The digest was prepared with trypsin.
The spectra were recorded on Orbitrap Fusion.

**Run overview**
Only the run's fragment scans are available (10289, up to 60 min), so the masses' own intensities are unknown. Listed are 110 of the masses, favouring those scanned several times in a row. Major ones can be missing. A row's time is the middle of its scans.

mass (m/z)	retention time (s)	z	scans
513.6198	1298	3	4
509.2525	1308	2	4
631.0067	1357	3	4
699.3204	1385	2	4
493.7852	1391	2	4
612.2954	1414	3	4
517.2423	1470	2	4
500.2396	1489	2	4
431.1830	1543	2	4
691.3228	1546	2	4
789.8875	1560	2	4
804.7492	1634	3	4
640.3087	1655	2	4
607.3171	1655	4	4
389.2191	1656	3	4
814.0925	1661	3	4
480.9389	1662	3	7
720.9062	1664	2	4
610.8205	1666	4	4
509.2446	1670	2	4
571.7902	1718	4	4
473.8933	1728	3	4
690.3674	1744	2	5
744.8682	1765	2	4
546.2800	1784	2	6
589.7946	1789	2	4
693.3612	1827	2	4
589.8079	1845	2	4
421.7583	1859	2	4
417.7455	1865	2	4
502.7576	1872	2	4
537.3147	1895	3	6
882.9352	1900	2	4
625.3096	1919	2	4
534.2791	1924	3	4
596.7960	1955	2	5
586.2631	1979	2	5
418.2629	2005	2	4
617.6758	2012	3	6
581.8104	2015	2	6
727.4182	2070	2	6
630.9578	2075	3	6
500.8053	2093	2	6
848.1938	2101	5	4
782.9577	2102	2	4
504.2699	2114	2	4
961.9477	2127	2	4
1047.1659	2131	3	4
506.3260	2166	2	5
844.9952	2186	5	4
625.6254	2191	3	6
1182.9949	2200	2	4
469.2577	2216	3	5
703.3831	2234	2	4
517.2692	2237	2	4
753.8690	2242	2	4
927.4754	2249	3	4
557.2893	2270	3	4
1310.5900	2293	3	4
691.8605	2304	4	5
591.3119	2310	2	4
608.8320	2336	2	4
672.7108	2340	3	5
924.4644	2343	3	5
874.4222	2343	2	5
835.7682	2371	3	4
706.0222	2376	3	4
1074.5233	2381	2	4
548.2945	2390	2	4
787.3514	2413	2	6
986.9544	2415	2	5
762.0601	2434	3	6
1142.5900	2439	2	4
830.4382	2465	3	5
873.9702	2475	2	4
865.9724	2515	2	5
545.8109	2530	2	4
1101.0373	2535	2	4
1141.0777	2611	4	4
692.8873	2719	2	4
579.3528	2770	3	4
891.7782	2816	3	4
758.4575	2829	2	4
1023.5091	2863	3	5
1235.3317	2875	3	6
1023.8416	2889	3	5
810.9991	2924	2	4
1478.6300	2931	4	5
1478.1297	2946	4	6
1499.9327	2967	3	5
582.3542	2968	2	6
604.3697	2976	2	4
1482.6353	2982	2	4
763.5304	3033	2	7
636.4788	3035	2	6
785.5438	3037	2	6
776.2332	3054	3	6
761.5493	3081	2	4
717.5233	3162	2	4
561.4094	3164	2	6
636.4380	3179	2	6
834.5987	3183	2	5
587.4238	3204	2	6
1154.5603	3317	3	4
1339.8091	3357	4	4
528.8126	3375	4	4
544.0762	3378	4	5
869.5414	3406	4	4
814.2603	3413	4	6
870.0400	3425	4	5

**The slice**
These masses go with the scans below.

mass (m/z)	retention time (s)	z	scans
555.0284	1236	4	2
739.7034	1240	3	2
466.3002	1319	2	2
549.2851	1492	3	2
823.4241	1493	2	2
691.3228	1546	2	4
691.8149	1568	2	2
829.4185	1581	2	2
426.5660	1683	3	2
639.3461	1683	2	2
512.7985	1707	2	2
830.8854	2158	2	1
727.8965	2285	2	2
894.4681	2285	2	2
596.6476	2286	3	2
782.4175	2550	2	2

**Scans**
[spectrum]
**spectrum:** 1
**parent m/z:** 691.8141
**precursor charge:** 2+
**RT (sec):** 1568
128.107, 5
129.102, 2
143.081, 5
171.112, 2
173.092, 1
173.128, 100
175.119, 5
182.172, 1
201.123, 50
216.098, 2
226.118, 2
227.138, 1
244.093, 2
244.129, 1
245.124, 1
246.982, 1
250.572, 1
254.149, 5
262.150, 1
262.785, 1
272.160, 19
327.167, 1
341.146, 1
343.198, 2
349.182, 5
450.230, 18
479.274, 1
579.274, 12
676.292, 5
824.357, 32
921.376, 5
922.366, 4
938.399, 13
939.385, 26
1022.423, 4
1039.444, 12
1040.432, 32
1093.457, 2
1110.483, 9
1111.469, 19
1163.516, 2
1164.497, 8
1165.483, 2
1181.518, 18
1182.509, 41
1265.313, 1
Explained peaks: internal-AA at 143.081, internal-VA at 171.112, internal-AT at 173.092, a2 at 173.128, y1 at 175.119, b2 at 201.123, internal-NE-CO at 216.098, internal-AAT-H2O at 226.118, internal-NE at 244.093, internal-AAT at 244.129, y2-NH3 at 245.124, b3-H2O at 254.149, y2 at 262.150, b3 at 272.160, b4 at 343.198, y3 at 349.182, y4 at 450.230, y5 at 579.274, y6-NH3 at 676.292, y7 at 824.357, y8-H2O at 921.376, y8 at 939.385, y9-H2O at 1022.423, y9 at 1040.432, y10-H2O at 1093.457, y10 at 1111.469, y11-H2O at 1164.497, y11-NH3 at 1165.483, y11 at 1182.509
ID: TVAATN(deam)MNETSSR
Probability: 0.98

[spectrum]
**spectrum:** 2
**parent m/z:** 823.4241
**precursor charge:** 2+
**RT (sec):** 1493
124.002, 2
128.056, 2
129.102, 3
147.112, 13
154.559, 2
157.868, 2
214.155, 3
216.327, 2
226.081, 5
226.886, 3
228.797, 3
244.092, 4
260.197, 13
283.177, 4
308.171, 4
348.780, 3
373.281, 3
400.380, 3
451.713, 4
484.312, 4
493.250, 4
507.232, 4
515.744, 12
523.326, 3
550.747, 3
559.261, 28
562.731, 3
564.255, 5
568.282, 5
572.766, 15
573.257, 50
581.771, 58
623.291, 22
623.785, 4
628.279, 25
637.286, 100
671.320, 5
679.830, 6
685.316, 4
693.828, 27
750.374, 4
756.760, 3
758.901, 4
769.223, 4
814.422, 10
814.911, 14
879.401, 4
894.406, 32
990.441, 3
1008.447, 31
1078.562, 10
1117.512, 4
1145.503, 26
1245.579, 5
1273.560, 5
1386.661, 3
Explained peaks: y1-H2O at 129.102, y1 at 147.112, b2-H2O at 226.081, b2 at 244.092, y2 at 260.197, y3 at 373.281, y4-NH3 at 484.312, internal-NHQI at 493.250, b10-H2O 2+ at 564.255, b5 at 568.282, b10 2+ at 573.257, b11-H2O 2+ at 628.279, b11 2+ at 637.286, b12-NH3 2+ at 685.316, b12 2+ at 693.828, b13 2+ at 750.374, y13 2+ at 758.901, precursor-H2O 2+ at 814.422, precursor-NH3 2+ at 814.911, b8 at 894.406, b9-H2O at 990.441, b9 at 1008.447, y9 at 1078.562, a10 at 1117.512, b10 at 1145.503, b11 at 1273.560, b12 at 1386.661
ID: ENPARPNDNHQILK
Probability: 0.99

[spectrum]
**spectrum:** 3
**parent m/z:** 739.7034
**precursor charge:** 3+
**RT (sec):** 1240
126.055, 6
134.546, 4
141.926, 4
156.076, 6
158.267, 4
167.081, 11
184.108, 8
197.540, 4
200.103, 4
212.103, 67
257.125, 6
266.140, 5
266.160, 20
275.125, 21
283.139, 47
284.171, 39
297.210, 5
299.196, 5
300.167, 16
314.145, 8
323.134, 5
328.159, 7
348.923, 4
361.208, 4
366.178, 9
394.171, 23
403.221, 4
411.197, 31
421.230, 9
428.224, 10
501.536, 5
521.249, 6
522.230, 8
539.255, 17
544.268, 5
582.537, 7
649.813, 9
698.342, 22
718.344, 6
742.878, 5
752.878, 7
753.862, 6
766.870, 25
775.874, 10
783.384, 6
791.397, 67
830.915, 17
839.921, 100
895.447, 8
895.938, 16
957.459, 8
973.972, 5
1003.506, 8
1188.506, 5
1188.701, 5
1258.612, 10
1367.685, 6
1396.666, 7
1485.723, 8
Explained peaks: a2 at 184.108, internal-AQ at 200.103, b2 at 212.103, internal-QQ at 257.125, y2-H2O at 266.160, internal-HH at 275.125, b3 at 283.139, y2 at 284.171, internal-NAQ at 314.145, internal-AQQ at 328.159, b4-NH3 at 394.171, y3-H2O at 403.221, b4 at 411.197, y3 at 421.230, internal-RPSS at 428.224, b5-H2O at 521.249, b5-NH3 at 522.230, b5 at 539.255, y12 2+ at 742.878, y13 2+ at 791.397, y14-H2O 2+ at 830.915, y14 2+ at 839.921, y15-NH3 2+ at 895.447, y8 at 957.459, y17 2+ at 1003.506
ID: PNAQQPPPHHRPSSQHHHK
Probability: 0.99

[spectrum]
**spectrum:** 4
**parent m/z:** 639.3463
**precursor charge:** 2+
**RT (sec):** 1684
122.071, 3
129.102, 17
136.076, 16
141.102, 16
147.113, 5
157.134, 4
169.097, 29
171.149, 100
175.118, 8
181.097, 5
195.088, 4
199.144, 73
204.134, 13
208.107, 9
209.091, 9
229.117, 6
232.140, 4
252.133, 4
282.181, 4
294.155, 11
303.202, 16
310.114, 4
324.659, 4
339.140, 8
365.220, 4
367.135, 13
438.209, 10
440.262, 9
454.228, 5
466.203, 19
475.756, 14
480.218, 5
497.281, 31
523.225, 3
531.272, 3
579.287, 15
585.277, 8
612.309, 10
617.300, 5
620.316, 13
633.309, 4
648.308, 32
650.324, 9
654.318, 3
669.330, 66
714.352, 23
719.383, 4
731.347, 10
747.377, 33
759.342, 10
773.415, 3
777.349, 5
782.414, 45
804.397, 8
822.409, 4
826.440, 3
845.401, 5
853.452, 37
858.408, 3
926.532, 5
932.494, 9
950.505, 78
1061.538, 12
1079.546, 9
Explained peaks: y1-H2O at 129.102, internal-PA-CO at 141.102, y1 at 147.113, internal-PA at 169.097, a2 at 171.149, internal-GH at 195.088, b2 at 199.144, y2 at 204.134, internal-VE at 229.117, internal-PAL at 282.181, internal-GHV at 294.155, y3 at 303.202, internal-N(deam)GH at 310.114, internal-GN(deam)GH at 367.135, y4 at 440.262, internal-PALGN(deam) at 454.228, y10 2+ at 475.756, y5 at 497.281, y11-H2O 2+ at 531.272, y6 at 612.309, y7 at 669.330, y8 at 782.414, y9 at 853.452, y10 at 950.505, y11-H2O at 1061.538, y11 at 1079.546
ID: VVEPALGN(deam)GHVGK
Probability: 0.99

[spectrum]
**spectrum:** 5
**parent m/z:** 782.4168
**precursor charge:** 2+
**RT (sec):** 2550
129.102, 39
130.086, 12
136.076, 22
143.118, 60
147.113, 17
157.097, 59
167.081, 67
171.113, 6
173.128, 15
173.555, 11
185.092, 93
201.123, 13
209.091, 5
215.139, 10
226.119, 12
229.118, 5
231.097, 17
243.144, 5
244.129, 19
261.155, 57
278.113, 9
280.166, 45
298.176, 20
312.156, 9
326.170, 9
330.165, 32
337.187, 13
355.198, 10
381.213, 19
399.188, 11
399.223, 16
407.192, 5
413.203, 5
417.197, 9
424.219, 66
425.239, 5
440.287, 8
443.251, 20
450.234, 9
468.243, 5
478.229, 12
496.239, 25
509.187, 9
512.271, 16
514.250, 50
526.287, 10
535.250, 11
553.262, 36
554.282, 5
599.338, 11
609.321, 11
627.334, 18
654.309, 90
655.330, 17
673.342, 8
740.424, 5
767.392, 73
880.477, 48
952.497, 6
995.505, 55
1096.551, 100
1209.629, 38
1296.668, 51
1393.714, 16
Explained peaks: y1-H2O at 129.102, y1-NH3 at 130.086, Imm-Y at 136.076, a2 at 143.118, y1 at 147.113, internal-PS-CO at 157.097, internal-PS-H2O at 167.081, b2 at 171.113, internal-SL-CO at 173.128, internal-PS at 185.092, internal-SL at 201.123, internal-LT at 215.139, internal-DI at 229.118, internal-TE at 231.097, y2-H2O at 243.144, y2-NH3 at 244.129, y2 at 261.155, internal-YN at 278.113, internal-LPS-H2O at 280.166, internal-LPS at 298.176, internal-LTD-H2O at 312.156, internal-LTD at 330.165, b4-H2O at 337.187, b4 at 355.198, internal-PSLT at 399.223, y3-NH3 at 407.192, internal-SLTD at 417.197, y3 at 424.219, internal-LTDI at 443.251, internal-PSLTD at 514.250, y4-H2O at 535.250, y4 at 553.262, internal-PSLTDI at 627.334, y5 at 654.309, y6 at 767.392, y7 at 880.477, y8 at 995.505, y9 at 1096.551, y10 at 1209.629, y11 at 1296.668, y12 at 1393.714
ID: GLPSLTDILTEYNK
Probability: 0.99

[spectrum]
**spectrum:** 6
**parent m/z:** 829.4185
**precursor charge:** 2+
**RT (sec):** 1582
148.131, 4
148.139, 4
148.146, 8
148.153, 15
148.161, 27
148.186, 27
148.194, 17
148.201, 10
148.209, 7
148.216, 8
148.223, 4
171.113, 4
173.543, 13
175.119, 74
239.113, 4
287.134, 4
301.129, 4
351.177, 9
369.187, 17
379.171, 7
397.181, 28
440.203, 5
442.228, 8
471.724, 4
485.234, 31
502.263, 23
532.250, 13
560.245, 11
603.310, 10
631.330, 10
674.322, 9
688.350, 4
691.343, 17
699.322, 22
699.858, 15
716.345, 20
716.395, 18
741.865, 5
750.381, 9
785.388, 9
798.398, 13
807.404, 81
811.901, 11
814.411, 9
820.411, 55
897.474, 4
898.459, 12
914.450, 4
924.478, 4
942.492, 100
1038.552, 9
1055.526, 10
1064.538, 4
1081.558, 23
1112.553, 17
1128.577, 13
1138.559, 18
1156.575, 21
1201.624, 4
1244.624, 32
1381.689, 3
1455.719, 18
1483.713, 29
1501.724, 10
Explained peaks: y1 at 175.119, internal-TH at 239.113, y2-NH3 at 287.134, internal-HY at 301.129, a4 at 369.187, b4-H2O at 379.171, b4 at 397.181, b8 2+ at 471.724, y4-NH3 at 485.234, y4 at 502.263, a5 at 532.250, b5 at 560.245, y5 at 603.310, y10 2+ at 631.330, a6 at 688.350, y11-NH3 2+ at 691.343, b6-NH3 at 699.322, y11 2+ at 699.858, b6 at 716.345, y6 at 716.395, y12-NH3 2+ at 741.865, y12 2+ at 750.381, y13-NH3 2+ at 785.388, precursor-H2O 2+ at 820.411, y8-H2O at 924.478, y8 at 942.492, b9 at 1055.526, y9-NH3 at 1081.558, a10 at 1128.577, b10-H2O at 1138.559, b10 at 1156.575, y10-NH3 at 1244.624, y11-NH3 at 1381.689, a13 at 1455.719, b13 at 1483.713
ID: ASTHYRPELTPTER
Probability: 0.99

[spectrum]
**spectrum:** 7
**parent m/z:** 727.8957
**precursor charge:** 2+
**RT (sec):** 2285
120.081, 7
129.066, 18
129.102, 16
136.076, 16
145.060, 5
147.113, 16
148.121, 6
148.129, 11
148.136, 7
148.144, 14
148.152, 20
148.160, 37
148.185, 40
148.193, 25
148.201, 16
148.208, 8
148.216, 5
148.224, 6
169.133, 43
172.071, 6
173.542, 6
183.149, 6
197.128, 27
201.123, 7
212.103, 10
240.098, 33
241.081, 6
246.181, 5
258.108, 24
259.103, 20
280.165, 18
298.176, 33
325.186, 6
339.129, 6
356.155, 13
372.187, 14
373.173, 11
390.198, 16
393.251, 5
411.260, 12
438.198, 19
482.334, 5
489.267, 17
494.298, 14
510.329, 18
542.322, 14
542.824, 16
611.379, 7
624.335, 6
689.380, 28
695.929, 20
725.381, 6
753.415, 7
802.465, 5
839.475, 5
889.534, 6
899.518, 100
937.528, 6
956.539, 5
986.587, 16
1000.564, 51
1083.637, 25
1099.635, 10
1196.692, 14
Explained peaks: y1-H2O at 129.102, b2 at 145.060, y1 at 147.113, b3 at 259.103, internal-PVT-H2O at 280.165, internal-PVT at 298.176, b4-NH3 at 339.129, b4 at 356.155, y3-H2O at 372.187, y3-NH3 at 373.173, y3 at 390.198, internal-VTPL at 411.260, b5-NH3 at 438.198, y4 at 489.267, internal-PLSLV at 510.329, y6 at 689.380, y7 at 802.465, y8 at 899.518, y9 at 1000.564, y10 at 1099.635, y11 at 1196.692
ID: GSNPVTPLSLVQDK
Probability: 0.99

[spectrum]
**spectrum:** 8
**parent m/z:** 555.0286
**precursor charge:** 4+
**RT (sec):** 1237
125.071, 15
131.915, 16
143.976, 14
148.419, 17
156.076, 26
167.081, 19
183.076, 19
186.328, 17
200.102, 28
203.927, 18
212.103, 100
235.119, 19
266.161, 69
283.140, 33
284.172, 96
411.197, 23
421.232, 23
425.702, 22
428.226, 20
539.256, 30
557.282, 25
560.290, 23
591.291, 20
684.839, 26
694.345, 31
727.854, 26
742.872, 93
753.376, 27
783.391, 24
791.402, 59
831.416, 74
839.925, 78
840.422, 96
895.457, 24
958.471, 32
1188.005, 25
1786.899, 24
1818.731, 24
The same neutral mass as scan 3, in a different charge state and at about the same time. Shared peaks include that scan's b3, b4, b5, y2, y3, y12 2+, y13 2+ and y14 2+.
Explained peaks: internal-AQ at 200.102, b2 at 212.103, internal-PH at 235.119, y2-H2O at 266.161, b3 at 283.140, y2 at 284.172, b4 at 411.197, y3 at 421.232, internal-RPSS at 428.226, b5 at 539.256, y9 2+ at 557.282, y14 3+ at 560.290, y11 2+ at 694.345, y12 2+ at 742.872, y13 2+ at 791.402, y14-NH3 2+ at 831.416, y14 2+ at 839.925, y14 2+ iso1 at 840.422, b17-H2O 2+ at 958.471
ID: PNAQQPPPHHRPSSQHHHK
Probability: 0.99

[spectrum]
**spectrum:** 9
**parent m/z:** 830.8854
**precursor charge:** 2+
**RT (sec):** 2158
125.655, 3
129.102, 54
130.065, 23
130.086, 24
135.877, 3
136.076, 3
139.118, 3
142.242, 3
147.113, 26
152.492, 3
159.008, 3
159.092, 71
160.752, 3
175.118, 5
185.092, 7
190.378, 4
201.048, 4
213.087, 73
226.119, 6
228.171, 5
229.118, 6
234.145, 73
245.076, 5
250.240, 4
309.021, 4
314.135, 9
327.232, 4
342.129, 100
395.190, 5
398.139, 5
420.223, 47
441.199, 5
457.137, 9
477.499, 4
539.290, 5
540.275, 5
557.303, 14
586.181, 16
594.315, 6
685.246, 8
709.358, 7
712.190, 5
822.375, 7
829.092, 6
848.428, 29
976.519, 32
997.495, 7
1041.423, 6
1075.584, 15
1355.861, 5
Explained peaks: y1-H2O at 129.102, y1-NH3 at 130.086, y1 at 147.113, Imm-W at 159.092, internal-PD-CO at 185.092, internal-PD at 213.087, internal-VK at 228.171, internal-EV at 229.118, y2 at 234.145, internal-DE at 245.076, internal-TPD at 314.135, internal-PDE at 342.129, y3 at 420.223, internal-PDEV at 441.199, b4 at 457.137, b5 at 586.181, b6 at 685.246, precursor-NH3 2+ at 822.375, y7 at 848.428, y8 at 976.519, b9 at 1041.423, y9 at 1075.584
ID: C(pyrocam)TPDEVKNNSLWSK
Probability: 0.70
Alternative assignments: something else (prob. 0.30)

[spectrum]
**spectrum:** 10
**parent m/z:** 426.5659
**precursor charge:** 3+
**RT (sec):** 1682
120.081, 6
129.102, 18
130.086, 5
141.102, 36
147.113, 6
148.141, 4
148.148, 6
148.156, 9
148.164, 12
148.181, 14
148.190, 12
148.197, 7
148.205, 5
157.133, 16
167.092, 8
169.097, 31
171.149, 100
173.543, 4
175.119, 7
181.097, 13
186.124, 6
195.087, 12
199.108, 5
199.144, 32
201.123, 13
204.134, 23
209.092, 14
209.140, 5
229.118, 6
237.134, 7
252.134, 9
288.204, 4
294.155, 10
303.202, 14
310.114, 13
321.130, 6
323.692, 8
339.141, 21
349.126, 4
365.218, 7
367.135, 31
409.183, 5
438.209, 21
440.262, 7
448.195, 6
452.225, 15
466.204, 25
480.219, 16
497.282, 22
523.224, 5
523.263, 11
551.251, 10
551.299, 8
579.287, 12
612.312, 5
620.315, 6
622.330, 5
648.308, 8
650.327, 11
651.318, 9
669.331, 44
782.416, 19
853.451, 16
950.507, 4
Same neutral mass as scan 4, in a different charge state and at about the same time. The peaks in common include that scan's y3, y4, y5, y6, y7, y8, y9 and y10.
Explained peaks: y1-H2O at 129.102, y1-NH3 at 130.086, y1 at 147.113, a2 at 171.149, y2-H2O at 186.124, b2 at 199.144, y2 at 204.134, internal-GHV at 294.155, y3 at 303.202, internal-N(deam)GH at 310.114, internal-GN(deam)GH at 367.135, internal-N(deam)GHV at 409.183, y4 at 440.262, y5 at 497.282, y6 at 612.312, y7 at 669.331, y8 at 782.416, y9 at 853.451, y10 at 950.507
ID: VVEPALGN(deam)GHVGK
Probability: 0.99

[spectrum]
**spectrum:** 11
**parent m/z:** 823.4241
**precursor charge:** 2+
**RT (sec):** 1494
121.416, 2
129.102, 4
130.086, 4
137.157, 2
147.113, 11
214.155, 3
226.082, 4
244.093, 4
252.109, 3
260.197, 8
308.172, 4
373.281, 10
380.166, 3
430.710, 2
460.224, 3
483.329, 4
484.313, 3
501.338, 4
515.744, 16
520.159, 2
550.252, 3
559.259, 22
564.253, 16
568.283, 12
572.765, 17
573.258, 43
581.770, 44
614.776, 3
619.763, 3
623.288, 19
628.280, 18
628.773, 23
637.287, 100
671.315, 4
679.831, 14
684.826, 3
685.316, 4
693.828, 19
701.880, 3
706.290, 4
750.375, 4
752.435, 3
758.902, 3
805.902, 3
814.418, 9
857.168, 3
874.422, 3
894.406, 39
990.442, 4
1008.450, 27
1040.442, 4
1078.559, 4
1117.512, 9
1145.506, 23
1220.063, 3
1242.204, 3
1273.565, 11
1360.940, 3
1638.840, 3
The same precursor as scan 2 and at about the same time. Shared peaks include that scan's b11 2+, b12 2+, b13 2+, y1, y2, y3, y9 and y13 2+.
Explained peaks: y1-H2O at 129.102, y1-NH3 at 130.086, y1 at 147.113, b2-H2O at 226.082, b2 at 244.093, internal-NH at 252.109, y2 at 260.197, y3 at 373.281, internal-NHQ at 380.166, y4-H2O at 483.329, y4-NH3 at 484.313, y4 at 501.338, b10-H2O 2+ at 564.253, b5 at 568.283, b10 2+ at 573.258, b11-H2O 2+ at 628.280, b11-NH3 2+ at 628.773, b11 2+ at 637.287, b12-H2O 2+ at 684.826, b12-NH3 2+ at 685.316, b12 2+ at 693.828, y12 2+ at 701.880, internal-PNDNHQ at 706.290, b13 2+ at 750.375, y6 at 752.435, y13 2+ at 758.902, precursor-H2O 2+ at 814.418, b8 at 894.406, b9-H2O at 990.442, b9 at 1008.450, y9 at 1078.559, a10 at 1117.512, b10 at 1145.506, b11 at 1273.565
ID: ENPARPNDNHQILK
Probability: 0.99

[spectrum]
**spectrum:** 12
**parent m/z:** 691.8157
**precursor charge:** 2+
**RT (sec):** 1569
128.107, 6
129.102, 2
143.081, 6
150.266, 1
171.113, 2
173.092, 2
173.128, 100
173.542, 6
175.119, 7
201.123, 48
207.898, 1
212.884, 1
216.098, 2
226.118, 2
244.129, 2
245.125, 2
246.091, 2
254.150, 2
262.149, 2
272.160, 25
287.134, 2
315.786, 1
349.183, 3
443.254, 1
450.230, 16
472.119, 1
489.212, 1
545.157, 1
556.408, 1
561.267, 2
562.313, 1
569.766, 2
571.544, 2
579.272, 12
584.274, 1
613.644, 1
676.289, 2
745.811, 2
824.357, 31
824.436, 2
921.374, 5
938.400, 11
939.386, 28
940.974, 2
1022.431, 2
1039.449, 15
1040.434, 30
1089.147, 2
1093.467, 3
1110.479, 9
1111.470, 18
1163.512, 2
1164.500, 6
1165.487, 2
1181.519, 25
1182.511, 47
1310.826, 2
Same precursor as scan 1 and at about the same time. Shared peaks include scan 1's y3, y4, y5, y7, y8, y9, y10 and y11.
Explained peaks: internal-AA at 143.081, internal-VA at 171.113, internal-AT at 173.092, a2 at 173.128, y1 at 175.119, b2 at 201.123, internal-AAT-H2O at 226.118, internal-AAT at 244.129, y2-NH3 at 245.125, internal-MN at 246.091, b3-H2O at 254.150, y2 at 262.149, b3 at 272.160, y3 at 349.183, y4 at 450.230, y5-H2O at 561.267, y5 at 579.272, y6-NH3 at 676.289, y7 at 824.357, y8-H2O at 921.374, y8 at 939.386, y9 at 1040.434, y10-H2O at 1093.467, y10 at 1111.470, y11-H2O at 1164.500, y11-NH3 at 1165.487, y11 at 1182.511
ID: TVAATN(deam)MNETSSR
Probability: 0.95

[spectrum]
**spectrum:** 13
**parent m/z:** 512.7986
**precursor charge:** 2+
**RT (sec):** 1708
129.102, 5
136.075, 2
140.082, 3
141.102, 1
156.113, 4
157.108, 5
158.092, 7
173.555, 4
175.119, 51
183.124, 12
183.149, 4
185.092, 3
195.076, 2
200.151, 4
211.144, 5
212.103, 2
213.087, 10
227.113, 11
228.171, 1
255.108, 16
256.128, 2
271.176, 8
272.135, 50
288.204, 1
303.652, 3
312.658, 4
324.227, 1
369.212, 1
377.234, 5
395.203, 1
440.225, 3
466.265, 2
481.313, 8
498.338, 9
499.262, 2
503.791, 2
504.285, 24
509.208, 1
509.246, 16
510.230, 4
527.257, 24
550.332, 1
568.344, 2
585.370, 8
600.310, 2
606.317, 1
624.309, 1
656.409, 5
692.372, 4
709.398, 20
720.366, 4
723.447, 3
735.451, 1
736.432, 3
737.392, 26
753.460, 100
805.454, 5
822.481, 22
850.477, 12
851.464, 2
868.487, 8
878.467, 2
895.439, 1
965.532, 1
Explained peaks: y1-H2O at 157.108, y1-NH3 at 158.092, y1 at 175.119, internal-PL-CO at 183.149, internal-SP at 185.092, internal-PL at 211.144, b4-NH3 2+ at 212.103, internal-DP at 213.087, b2-NH3 at 255.108, internal-PAS at 256.128, y2-NH3 at 271.176, b2 at 272.135, y2 at 288.204, b6-H2O 2+ at 303.652, b6 2+ at 312.658, internal-PLL at 324.227, internal-ASPL at 369.212, y7 2+ at 377.234, b4 at 440.225, internal-PASPL at 466.265, y4-NH3 at 481.313, y4 at 498.338, a5 at 499.262, precursor-H2O 2+ at 503.791, precursor-NH3 2+ at 504.285, b5-H2O at 509.246, b5-NH3 at 510.230, b5 at 527.257, y5-NH3 at 568.344, y5 at 585.370, b6 at 624.309, y6 at 656.409, a7 at 709.398, b7-NH3 at 720.366, y7-H2O at 735.451, y7-NH3 at 736.432, b7 at 737.392, y7 at 753.460, a8 at 822.481, b8 at 850.477, y8-NH3 at 851.464, y8 at 868.487
ID: RDPASPLLR
Probability: 0.99

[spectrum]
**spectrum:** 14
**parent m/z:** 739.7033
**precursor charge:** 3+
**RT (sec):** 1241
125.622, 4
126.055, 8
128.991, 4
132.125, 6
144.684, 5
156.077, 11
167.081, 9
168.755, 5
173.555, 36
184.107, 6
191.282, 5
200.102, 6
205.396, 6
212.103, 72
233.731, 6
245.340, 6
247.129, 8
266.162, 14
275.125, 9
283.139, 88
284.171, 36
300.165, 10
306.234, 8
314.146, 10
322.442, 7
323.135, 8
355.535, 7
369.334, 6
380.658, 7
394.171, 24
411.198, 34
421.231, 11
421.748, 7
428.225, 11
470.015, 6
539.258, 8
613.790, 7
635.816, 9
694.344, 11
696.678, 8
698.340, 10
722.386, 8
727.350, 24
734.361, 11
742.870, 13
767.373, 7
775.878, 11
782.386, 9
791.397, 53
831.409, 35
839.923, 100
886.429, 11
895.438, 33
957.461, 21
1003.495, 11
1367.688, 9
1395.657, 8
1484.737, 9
The same precursor as scan 3 and at about the same time. Recurring here: scan 3's b5, y2, y3, y8, y12 2+, y13 2+, y14 2+ and y17 2+.
Explained peaks: a2 at 184.107, internal-AQ at 200.102, b2 at 212.103, internal-HH-CO at 247.129, y2-H2O at 266.162, internal-HH at 275.125, b3 at 283.139, y2 at 284.171, internal-NAQ at 314.146, b4-NH3 at 394.171, b4 at 411.198, y3 at 421.231, internal-RPSS at 428.225, b5 at 539.258, y11 2+ at 694.344, internal-PPPHHR at 722.386, y12-NH3 2+ at 734.361, y12 2+ at 742.870, y13-H2O 2+ at 782.386, y13 2+ at 791.397, y14-NH3 2+ at 831.409, y14 2+ at 839.923, y15-NH3 2+ at 895.438, y8 at 957.461, y17 2+ at 1003.495, y12 at 1484.737
ID: PNAQQPPPHHRPSSQHHHK
Probability: 0.99

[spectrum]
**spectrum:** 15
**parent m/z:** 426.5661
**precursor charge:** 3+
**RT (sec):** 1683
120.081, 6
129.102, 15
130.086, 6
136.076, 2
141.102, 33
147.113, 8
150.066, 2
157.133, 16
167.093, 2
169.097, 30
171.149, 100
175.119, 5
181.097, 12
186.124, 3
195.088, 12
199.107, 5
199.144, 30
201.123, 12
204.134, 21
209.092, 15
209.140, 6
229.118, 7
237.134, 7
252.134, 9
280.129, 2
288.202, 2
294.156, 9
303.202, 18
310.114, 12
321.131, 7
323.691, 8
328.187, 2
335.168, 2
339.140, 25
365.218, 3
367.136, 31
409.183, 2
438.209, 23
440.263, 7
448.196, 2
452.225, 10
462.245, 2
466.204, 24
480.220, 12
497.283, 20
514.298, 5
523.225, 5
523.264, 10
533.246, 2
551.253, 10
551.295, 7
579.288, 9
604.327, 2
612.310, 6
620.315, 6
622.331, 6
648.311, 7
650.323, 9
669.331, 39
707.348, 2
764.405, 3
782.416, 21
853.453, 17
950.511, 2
Same precursor as scan 10 and at about the same time. Recurring here: that scan's y3, y4, y5, y6, y7, y8, y9 and y10.
Explained peaks: y1-H2O at 129.102, y1-NH3 at 130.086, y1 at 147.113, a2 at 171.149, y2-H2O at 186.124, b2 at 199.144, y2 at 204.134, internal-GHV at 294.156, y3 at 303.202, internal-N(deam)GH at 310.114, b3 at 328.187, y7 2+ at 335.168, internal-GN(deam)GH at 367.136, internal-N(deam)GHV at 409.183, y4 at 440.263, y5 at 497.283, y6 at 612.310, y7 at 669.331, y8 at 782.416, y9 at 853.453, y10 at 950.511
ID: VVEPALGN(deam)GHVGK
Probability: 0.99

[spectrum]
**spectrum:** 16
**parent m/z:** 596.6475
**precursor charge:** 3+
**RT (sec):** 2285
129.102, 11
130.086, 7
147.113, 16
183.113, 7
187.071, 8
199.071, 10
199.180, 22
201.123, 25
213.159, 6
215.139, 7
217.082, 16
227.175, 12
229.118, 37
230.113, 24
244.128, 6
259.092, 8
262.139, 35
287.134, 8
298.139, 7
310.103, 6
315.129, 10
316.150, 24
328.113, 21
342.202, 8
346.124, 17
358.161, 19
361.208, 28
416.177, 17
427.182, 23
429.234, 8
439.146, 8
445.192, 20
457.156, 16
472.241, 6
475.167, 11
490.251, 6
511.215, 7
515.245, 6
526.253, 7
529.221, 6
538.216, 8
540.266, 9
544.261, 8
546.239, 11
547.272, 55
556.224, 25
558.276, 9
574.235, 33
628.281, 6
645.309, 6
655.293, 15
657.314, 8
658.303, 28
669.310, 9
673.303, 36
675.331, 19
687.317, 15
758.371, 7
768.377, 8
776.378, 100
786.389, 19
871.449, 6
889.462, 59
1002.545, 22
Explained peaks: y1-H2O at 129.102, y1-NH3 at 130.086, y1 at 147.113, internal-GE at 187.071, internal-ES-H2O at 199.071, internal-II-CO at 199.180, a2 at 201.123, internal-VI at 213.159, internal-IT at 215.139, internal-ES at 217.082, internal-II at 227.175, b2 at 229.118, internal-TQ at 230.113, y2-H2O at 244.128, internal-EE at 259.092, y2 at 262.139, internal-TQG at 287.134, internal-SEV-H2O at 298.139, internal-QGE at 315.129, internal-SEV at 316.150, internal-EES-H2O at 328.113, internal-EVI at 342.202, internal-EES at 346.124, b3 at 358.161, y3 at 361.208, internal-TQGE at 416.177, b4-H2O at 427.182, internal-SEVI at 429.234, b4 at 445.192, y4-H2O at 472.241, internal-EESE at 475.167, y4 at 490.251, a5 at 546.239, y5 at 547.272, b5-H2O at 556.224, b5 at 574.235, a6 at 645.309, b6-H2O at 655.293, y6-H2O at 657.314, y6-NH3 at 658.303, b6 at 673.303, y6 at 675.331, y7-H2O at 758.371, b7-H2O at 768.377, y7 at 776.378, b7 at 786.389, y8-H2O at 871.449, y8 at 889.462, y9 at 1002.545
ID: VEESEVIIITQGEVDK
Probability: 0.99

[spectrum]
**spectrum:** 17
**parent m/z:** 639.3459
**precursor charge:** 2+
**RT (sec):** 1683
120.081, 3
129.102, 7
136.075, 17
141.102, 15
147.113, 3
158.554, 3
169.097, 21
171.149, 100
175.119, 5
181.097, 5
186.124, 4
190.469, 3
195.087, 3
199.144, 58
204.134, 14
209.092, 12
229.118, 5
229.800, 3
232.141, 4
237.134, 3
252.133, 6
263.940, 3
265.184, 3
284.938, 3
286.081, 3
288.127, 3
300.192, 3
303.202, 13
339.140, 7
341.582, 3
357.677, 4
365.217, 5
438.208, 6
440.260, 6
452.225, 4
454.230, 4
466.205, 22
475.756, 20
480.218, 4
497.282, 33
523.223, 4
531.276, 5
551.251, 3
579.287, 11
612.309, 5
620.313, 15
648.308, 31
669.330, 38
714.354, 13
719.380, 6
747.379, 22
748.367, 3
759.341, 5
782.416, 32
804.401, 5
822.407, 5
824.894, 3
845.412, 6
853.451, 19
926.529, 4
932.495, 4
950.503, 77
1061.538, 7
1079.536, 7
Same neutral mass as scan 15, at another charge and at about the same time. Shared peaks include that scan's y3, y4, y5, y6, y7, y8, y9 and y10.
Explained peaks: y1-H2O at 129.102, internal-PA-CO at 141.102, y1 at 147.113, internal-PA at 169.097, a2 at 171.149, y2-H2O at 186.124, internal-GH at 195.087, b2 at 199.144, y2 at 204.134, internal-VE at 229.118, internal-HV at 237.134, a3 at 300.192, y3 at 303.202, y4 at 440.260, internal-PALGN(deam) at 454.230, y10 2+ at 475.756, y5 at 497.282, y11-H2O 2+ at 531.276, y6 at 612.309, y7 at 669.330, y8 at 782.416, y9 at 853.451, y10 at 950.503, y11-H2O at 1061.538, y11 at 1079.536
ID: VVEPALGN(deam)GHVGK
Probability: 0.99

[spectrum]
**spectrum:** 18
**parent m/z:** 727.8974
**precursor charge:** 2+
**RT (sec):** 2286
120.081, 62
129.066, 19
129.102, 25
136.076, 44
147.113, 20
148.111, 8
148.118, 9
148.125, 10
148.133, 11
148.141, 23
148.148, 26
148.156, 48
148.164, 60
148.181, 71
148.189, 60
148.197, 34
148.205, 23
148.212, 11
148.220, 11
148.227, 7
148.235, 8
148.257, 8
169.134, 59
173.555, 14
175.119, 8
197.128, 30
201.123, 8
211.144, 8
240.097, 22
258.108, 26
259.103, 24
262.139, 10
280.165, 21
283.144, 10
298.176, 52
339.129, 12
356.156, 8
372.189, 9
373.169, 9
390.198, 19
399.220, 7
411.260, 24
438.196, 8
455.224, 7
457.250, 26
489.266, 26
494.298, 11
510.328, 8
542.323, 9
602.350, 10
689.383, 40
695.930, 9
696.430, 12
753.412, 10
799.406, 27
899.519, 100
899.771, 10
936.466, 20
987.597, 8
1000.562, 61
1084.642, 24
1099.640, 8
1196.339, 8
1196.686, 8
The same precursor as scan 7 and at about the same time. Shared peaks include scan 7's y1, y3, y4, y6, y8, y9, y10 and y11.
Explained peaks: y1-H2O at 129.102, y1 at 147.113, b3 at 259.103, y2 at 262.139, internal-PVT-H2O at 280.165, internal-PVT at 298.176, b4-NH3 at 339.129, b4 at 356.156, y3-H2O at 372.189, y3-NH3 at 373.169, y3 at 390.198, internal-TPLS at 399.220, internal-VTPL at 411.260, b5-NH3 at 438.196, b5 at 455.224, y4 at 489.266, internal-PLSLV at 510.328, y5 at 602.350, y6 at 689.383, y8 at 899.519, y9 at 1000.562, y10 at 1099.640, y11 at 1196.686
ID: GSNPVTPLSLVQDK
Probability: 0.99

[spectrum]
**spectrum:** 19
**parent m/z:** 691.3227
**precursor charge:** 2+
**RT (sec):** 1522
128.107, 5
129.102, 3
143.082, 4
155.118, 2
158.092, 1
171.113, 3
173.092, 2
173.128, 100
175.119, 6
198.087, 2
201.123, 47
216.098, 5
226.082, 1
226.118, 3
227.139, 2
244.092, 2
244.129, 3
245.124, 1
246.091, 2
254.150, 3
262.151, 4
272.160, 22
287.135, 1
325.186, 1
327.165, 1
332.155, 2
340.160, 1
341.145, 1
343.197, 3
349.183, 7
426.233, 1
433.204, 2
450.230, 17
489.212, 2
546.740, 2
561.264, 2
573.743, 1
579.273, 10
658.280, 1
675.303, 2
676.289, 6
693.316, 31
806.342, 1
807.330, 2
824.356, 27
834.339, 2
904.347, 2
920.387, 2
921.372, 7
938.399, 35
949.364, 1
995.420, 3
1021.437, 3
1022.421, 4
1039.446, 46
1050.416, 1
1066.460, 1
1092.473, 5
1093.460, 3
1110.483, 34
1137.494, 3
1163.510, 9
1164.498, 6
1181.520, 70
Compared with scan 1, this peptide measures about 0.98 Da lighter. Recurring here: that scan's b3, b4, y1, y2, y3, y4, y5 and y7. Moved by the same mass: that scan's y8 to 938.399, y9 to 1039.446, y10 to 1110.483, y11 to 1181.520.
Explained peaks: internal-AA at 143.082, y1-NH3 at 158.092, internal-VA at 171.113, internal-AT at 173.092, a2 at 173.128, y1 at 175.119, internal-TN-H2O at 198.087, b2 at 201.123, internal-TN at 216.098, internal-NE-H2O at 226.082, internal-AAT-H2O at 226.118, internal-NE at 244.092, internal-AAT at 244.129, y2-NH3 at 245.124, internal-NM at 246.091, b3-H2O at 254.150, y2 at 262.151, b3 at 272.160, internal-ATN at 287.135, b4-H2O at 325.186, y3-NH3 at 332.155, b4 at 343.197, y3 at 349.183, b5-H2O at 426.233, y4-NH3 at 433.204, y4 at 450.230, y10-H2O 2+ at 546.740, y5-H2O at 561.264, y5 at 579.273, y6-H2O at 675.303, y6-NH3 at 676.289, y6 at 693.316, y7-H2O at 806.342, y7-NH3 at 807.330, y7 at 824.356, y8-H2O at 920.387, y8-NH3 at 921.372, y8 at 938.399, y9-H2O at 1021.437, y9-NH3 at 1022.421, y9 at 1039.446, y10-H2O at 1092.473, y10-NH3 at 1093.460, y10 at 1110.483, y11-H2O at 1163.510, y11-NH3 at 1164.498, y11 at 1181.520
ID: TVAATNMNETSSR
Probability: 0.99

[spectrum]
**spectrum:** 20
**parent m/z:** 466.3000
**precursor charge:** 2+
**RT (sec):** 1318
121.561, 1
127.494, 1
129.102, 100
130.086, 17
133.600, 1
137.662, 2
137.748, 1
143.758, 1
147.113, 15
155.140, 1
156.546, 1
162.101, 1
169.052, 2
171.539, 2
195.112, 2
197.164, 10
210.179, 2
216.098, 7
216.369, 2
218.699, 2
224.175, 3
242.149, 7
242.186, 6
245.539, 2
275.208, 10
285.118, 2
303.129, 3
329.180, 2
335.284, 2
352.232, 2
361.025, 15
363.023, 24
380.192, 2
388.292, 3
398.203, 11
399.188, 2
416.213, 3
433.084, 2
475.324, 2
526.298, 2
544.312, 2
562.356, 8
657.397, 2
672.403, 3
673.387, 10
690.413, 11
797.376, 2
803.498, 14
Explained peaks: y1-H2O at 129.102, y1-NH3 at 130.086, y1 at 147.113, b2-H2O at 224.175, b2 at 242.186, y2 at 275.208, internal-QSS-H2O at 285.118, internal-QSS at 303.129, internal-LQS at 329.180, b3-H2O at 352.232, y3 at 388.292, internal-LQSS at 416.213, y4 at 475.324, b5-H2O at 526.298, b5 at 544.312, y5 at 562.356, b6 at 657.397, y6-H2O at 672.403, y6-NH3 at 673.387, y6 at 690.413, y7 at 803.498
ID: KLQSSLKK
Probability: 0.99

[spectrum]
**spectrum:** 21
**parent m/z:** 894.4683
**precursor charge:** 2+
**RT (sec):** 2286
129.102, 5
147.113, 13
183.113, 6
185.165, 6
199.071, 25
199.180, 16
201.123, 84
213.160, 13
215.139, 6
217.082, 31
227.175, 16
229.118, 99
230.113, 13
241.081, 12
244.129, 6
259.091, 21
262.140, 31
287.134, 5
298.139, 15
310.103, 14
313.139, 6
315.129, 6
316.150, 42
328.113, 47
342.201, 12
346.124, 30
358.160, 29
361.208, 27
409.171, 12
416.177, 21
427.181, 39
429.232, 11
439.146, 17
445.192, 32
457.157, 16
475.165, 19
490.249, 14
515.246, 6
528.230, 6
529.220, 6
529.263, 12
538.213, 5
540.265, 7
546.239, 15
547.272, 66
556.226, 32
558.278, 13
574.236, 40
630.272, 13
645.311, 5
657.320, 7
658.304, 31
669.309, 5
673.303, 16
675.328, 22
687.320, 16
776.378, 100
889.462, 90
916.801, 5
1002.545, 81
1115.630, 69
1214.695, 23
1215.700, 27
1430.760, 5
The same neutral mass as scan 16, in a different charge state and at about the same time. The peaks in common include scan 16's y2, y3, y4, y5, y6, y7, y8 and y9.
Explained peaks: y1-H2O at 129.102, y1 at 147.113, internal-VI-CO at 185.165, internal-ES-H2O at 199.071, internal-II-CO at 199.180, a2 at 201.123, internal-VI at 213.160, internal-IT at 215.139, internal-ES at 217.082, internal-II at 227.175, b2 at 229.118, internal-TQ at 230.113, internal-EE-H2O at 241.081, y2-H2O at 244.129, internal-EE at 259.091, y2 at 262.140, internal-TQG at 287.134, internal-SEV-H2O at 298.139, internal-QGE at 315.129, internal-SEV at 316.150, internal-EES-H2O at 328.113, internal-EVI at 342.201, internal-EES at 346.124, b3 at 358.160, y3 at 361.208, internal-TQGE at 416.177, b4-H2O at 427.181, internal-SEVI at 429.232, b4 at 445.192, internal-EESE at 475.165, y4 at 490.249, y5-H2O at 529.263, a5 at 546.239, y5 at 547.272, b5-H2O at 556.226, b5 at 574.236, a6 at 645.311, y6-H2O at 657.320, y6-NH3 at 658.304, b6 at 673.303, y6 at 675.328, y7 at 776.378, y8 at 889.462, y9 at 1002.545, y10 at 1115.630, y11 at 1214.695, y11 iso1 at 1215.700, y13 at 1430.760
ID: VEESEVIIITQGEVDK
Probability: 0.99

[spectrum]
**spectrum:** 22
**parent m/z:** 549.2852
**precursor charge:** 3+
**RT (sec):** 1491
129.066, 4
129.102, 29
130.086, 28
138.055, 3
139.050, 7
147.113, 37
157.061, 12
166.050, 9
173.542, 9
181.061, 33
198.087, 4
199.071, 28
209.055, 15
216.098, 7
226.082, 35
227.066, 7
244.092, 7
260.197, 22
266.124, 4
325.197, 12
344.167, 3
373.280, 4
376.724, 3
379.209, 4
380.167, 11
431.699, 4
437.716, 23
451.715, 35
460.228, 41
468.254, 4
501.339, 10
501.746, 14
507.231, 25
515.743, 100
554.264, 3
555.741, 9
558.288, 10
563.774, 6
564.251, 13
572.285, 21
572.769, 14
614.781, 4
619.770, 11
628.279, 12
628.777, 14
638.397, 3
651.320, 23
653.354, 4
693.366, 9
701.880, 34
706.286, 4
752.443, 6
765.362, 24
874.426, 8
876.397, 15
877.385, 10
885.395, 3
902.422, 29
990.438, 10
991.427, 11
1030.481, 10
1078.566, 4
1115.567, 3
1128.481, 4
Same neutral mass as scan 2, at another charge and at about the same time. Shared peaks include scan 2's b2, y1, y2, y3 and y9.
Explained peaks: y1-H2O at 129.102, y1-NH3 at 130.086, y1 at 147.113, a2 at 216.098, b2-H2O at 226.082, b2-NH3 at 227.066, b2 at 244.092, y2 at 260.197, internal-PAR at 325.197, y3 at 373.280, y6 2+ at 376.724, internal-HQI at 379.209, internal-NHQ at 380.167, y12 3+ at 468.254, y4 at 501.339, b10-H2O 2+ at 564.251, b11-H2O 2+ at 628.279, b11-NH3 2+ at 628.777, y5 at 638.397, internal-PARPND at 651.320, y11 2+ at 653.354, y12-NH3 2+ at 693.366, y12 2+ at 701.880, internal-PNDNHQ at 706.286, y6 at 752.443, b8-H2O at 876.397, b8-NH3 at 877.385, b9-H2O at 990.438, b9-NH3 at 991.427, y9 at 1078.566, b10-NH3 at 1128.481
ID: ENPARPNDNHQILK
Probability: 0.99

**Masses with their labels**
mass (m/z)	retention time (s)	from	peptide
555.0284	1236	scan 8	PNAQQPPPHHRPSSQHHHK
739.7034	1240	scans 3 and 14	PNAQQPPPHHRPSSQHHHK
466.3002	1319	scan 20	KLQSSLKK
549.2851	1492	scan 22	ENPARPNDNHQILK
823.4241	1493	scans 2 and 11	ENPARPNDNHQILK
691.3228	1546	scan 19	TVAATNMNETSSR
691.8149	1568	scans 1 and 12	TVAATN(deam)MNETSSR
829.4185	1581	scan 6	ASTHYRPELTPTER
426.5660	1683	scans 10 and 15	VVEPALGN(deam)GHVGK
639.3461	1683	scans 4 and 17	VVEPALGN(deam)GHVGK
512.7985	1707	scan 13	RDPASPLLR
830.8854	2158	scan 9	C(pyrocam)TPDEVKNNSLWSK (uncertain)
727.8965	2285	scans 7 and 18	GSNPVTPLSLVQDK
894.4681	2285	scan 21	VEESEVIIITQGEVDK
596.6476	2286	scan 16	VEESEVIIITQGEVDK
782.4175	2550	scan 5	GLPSLTDILTEYNK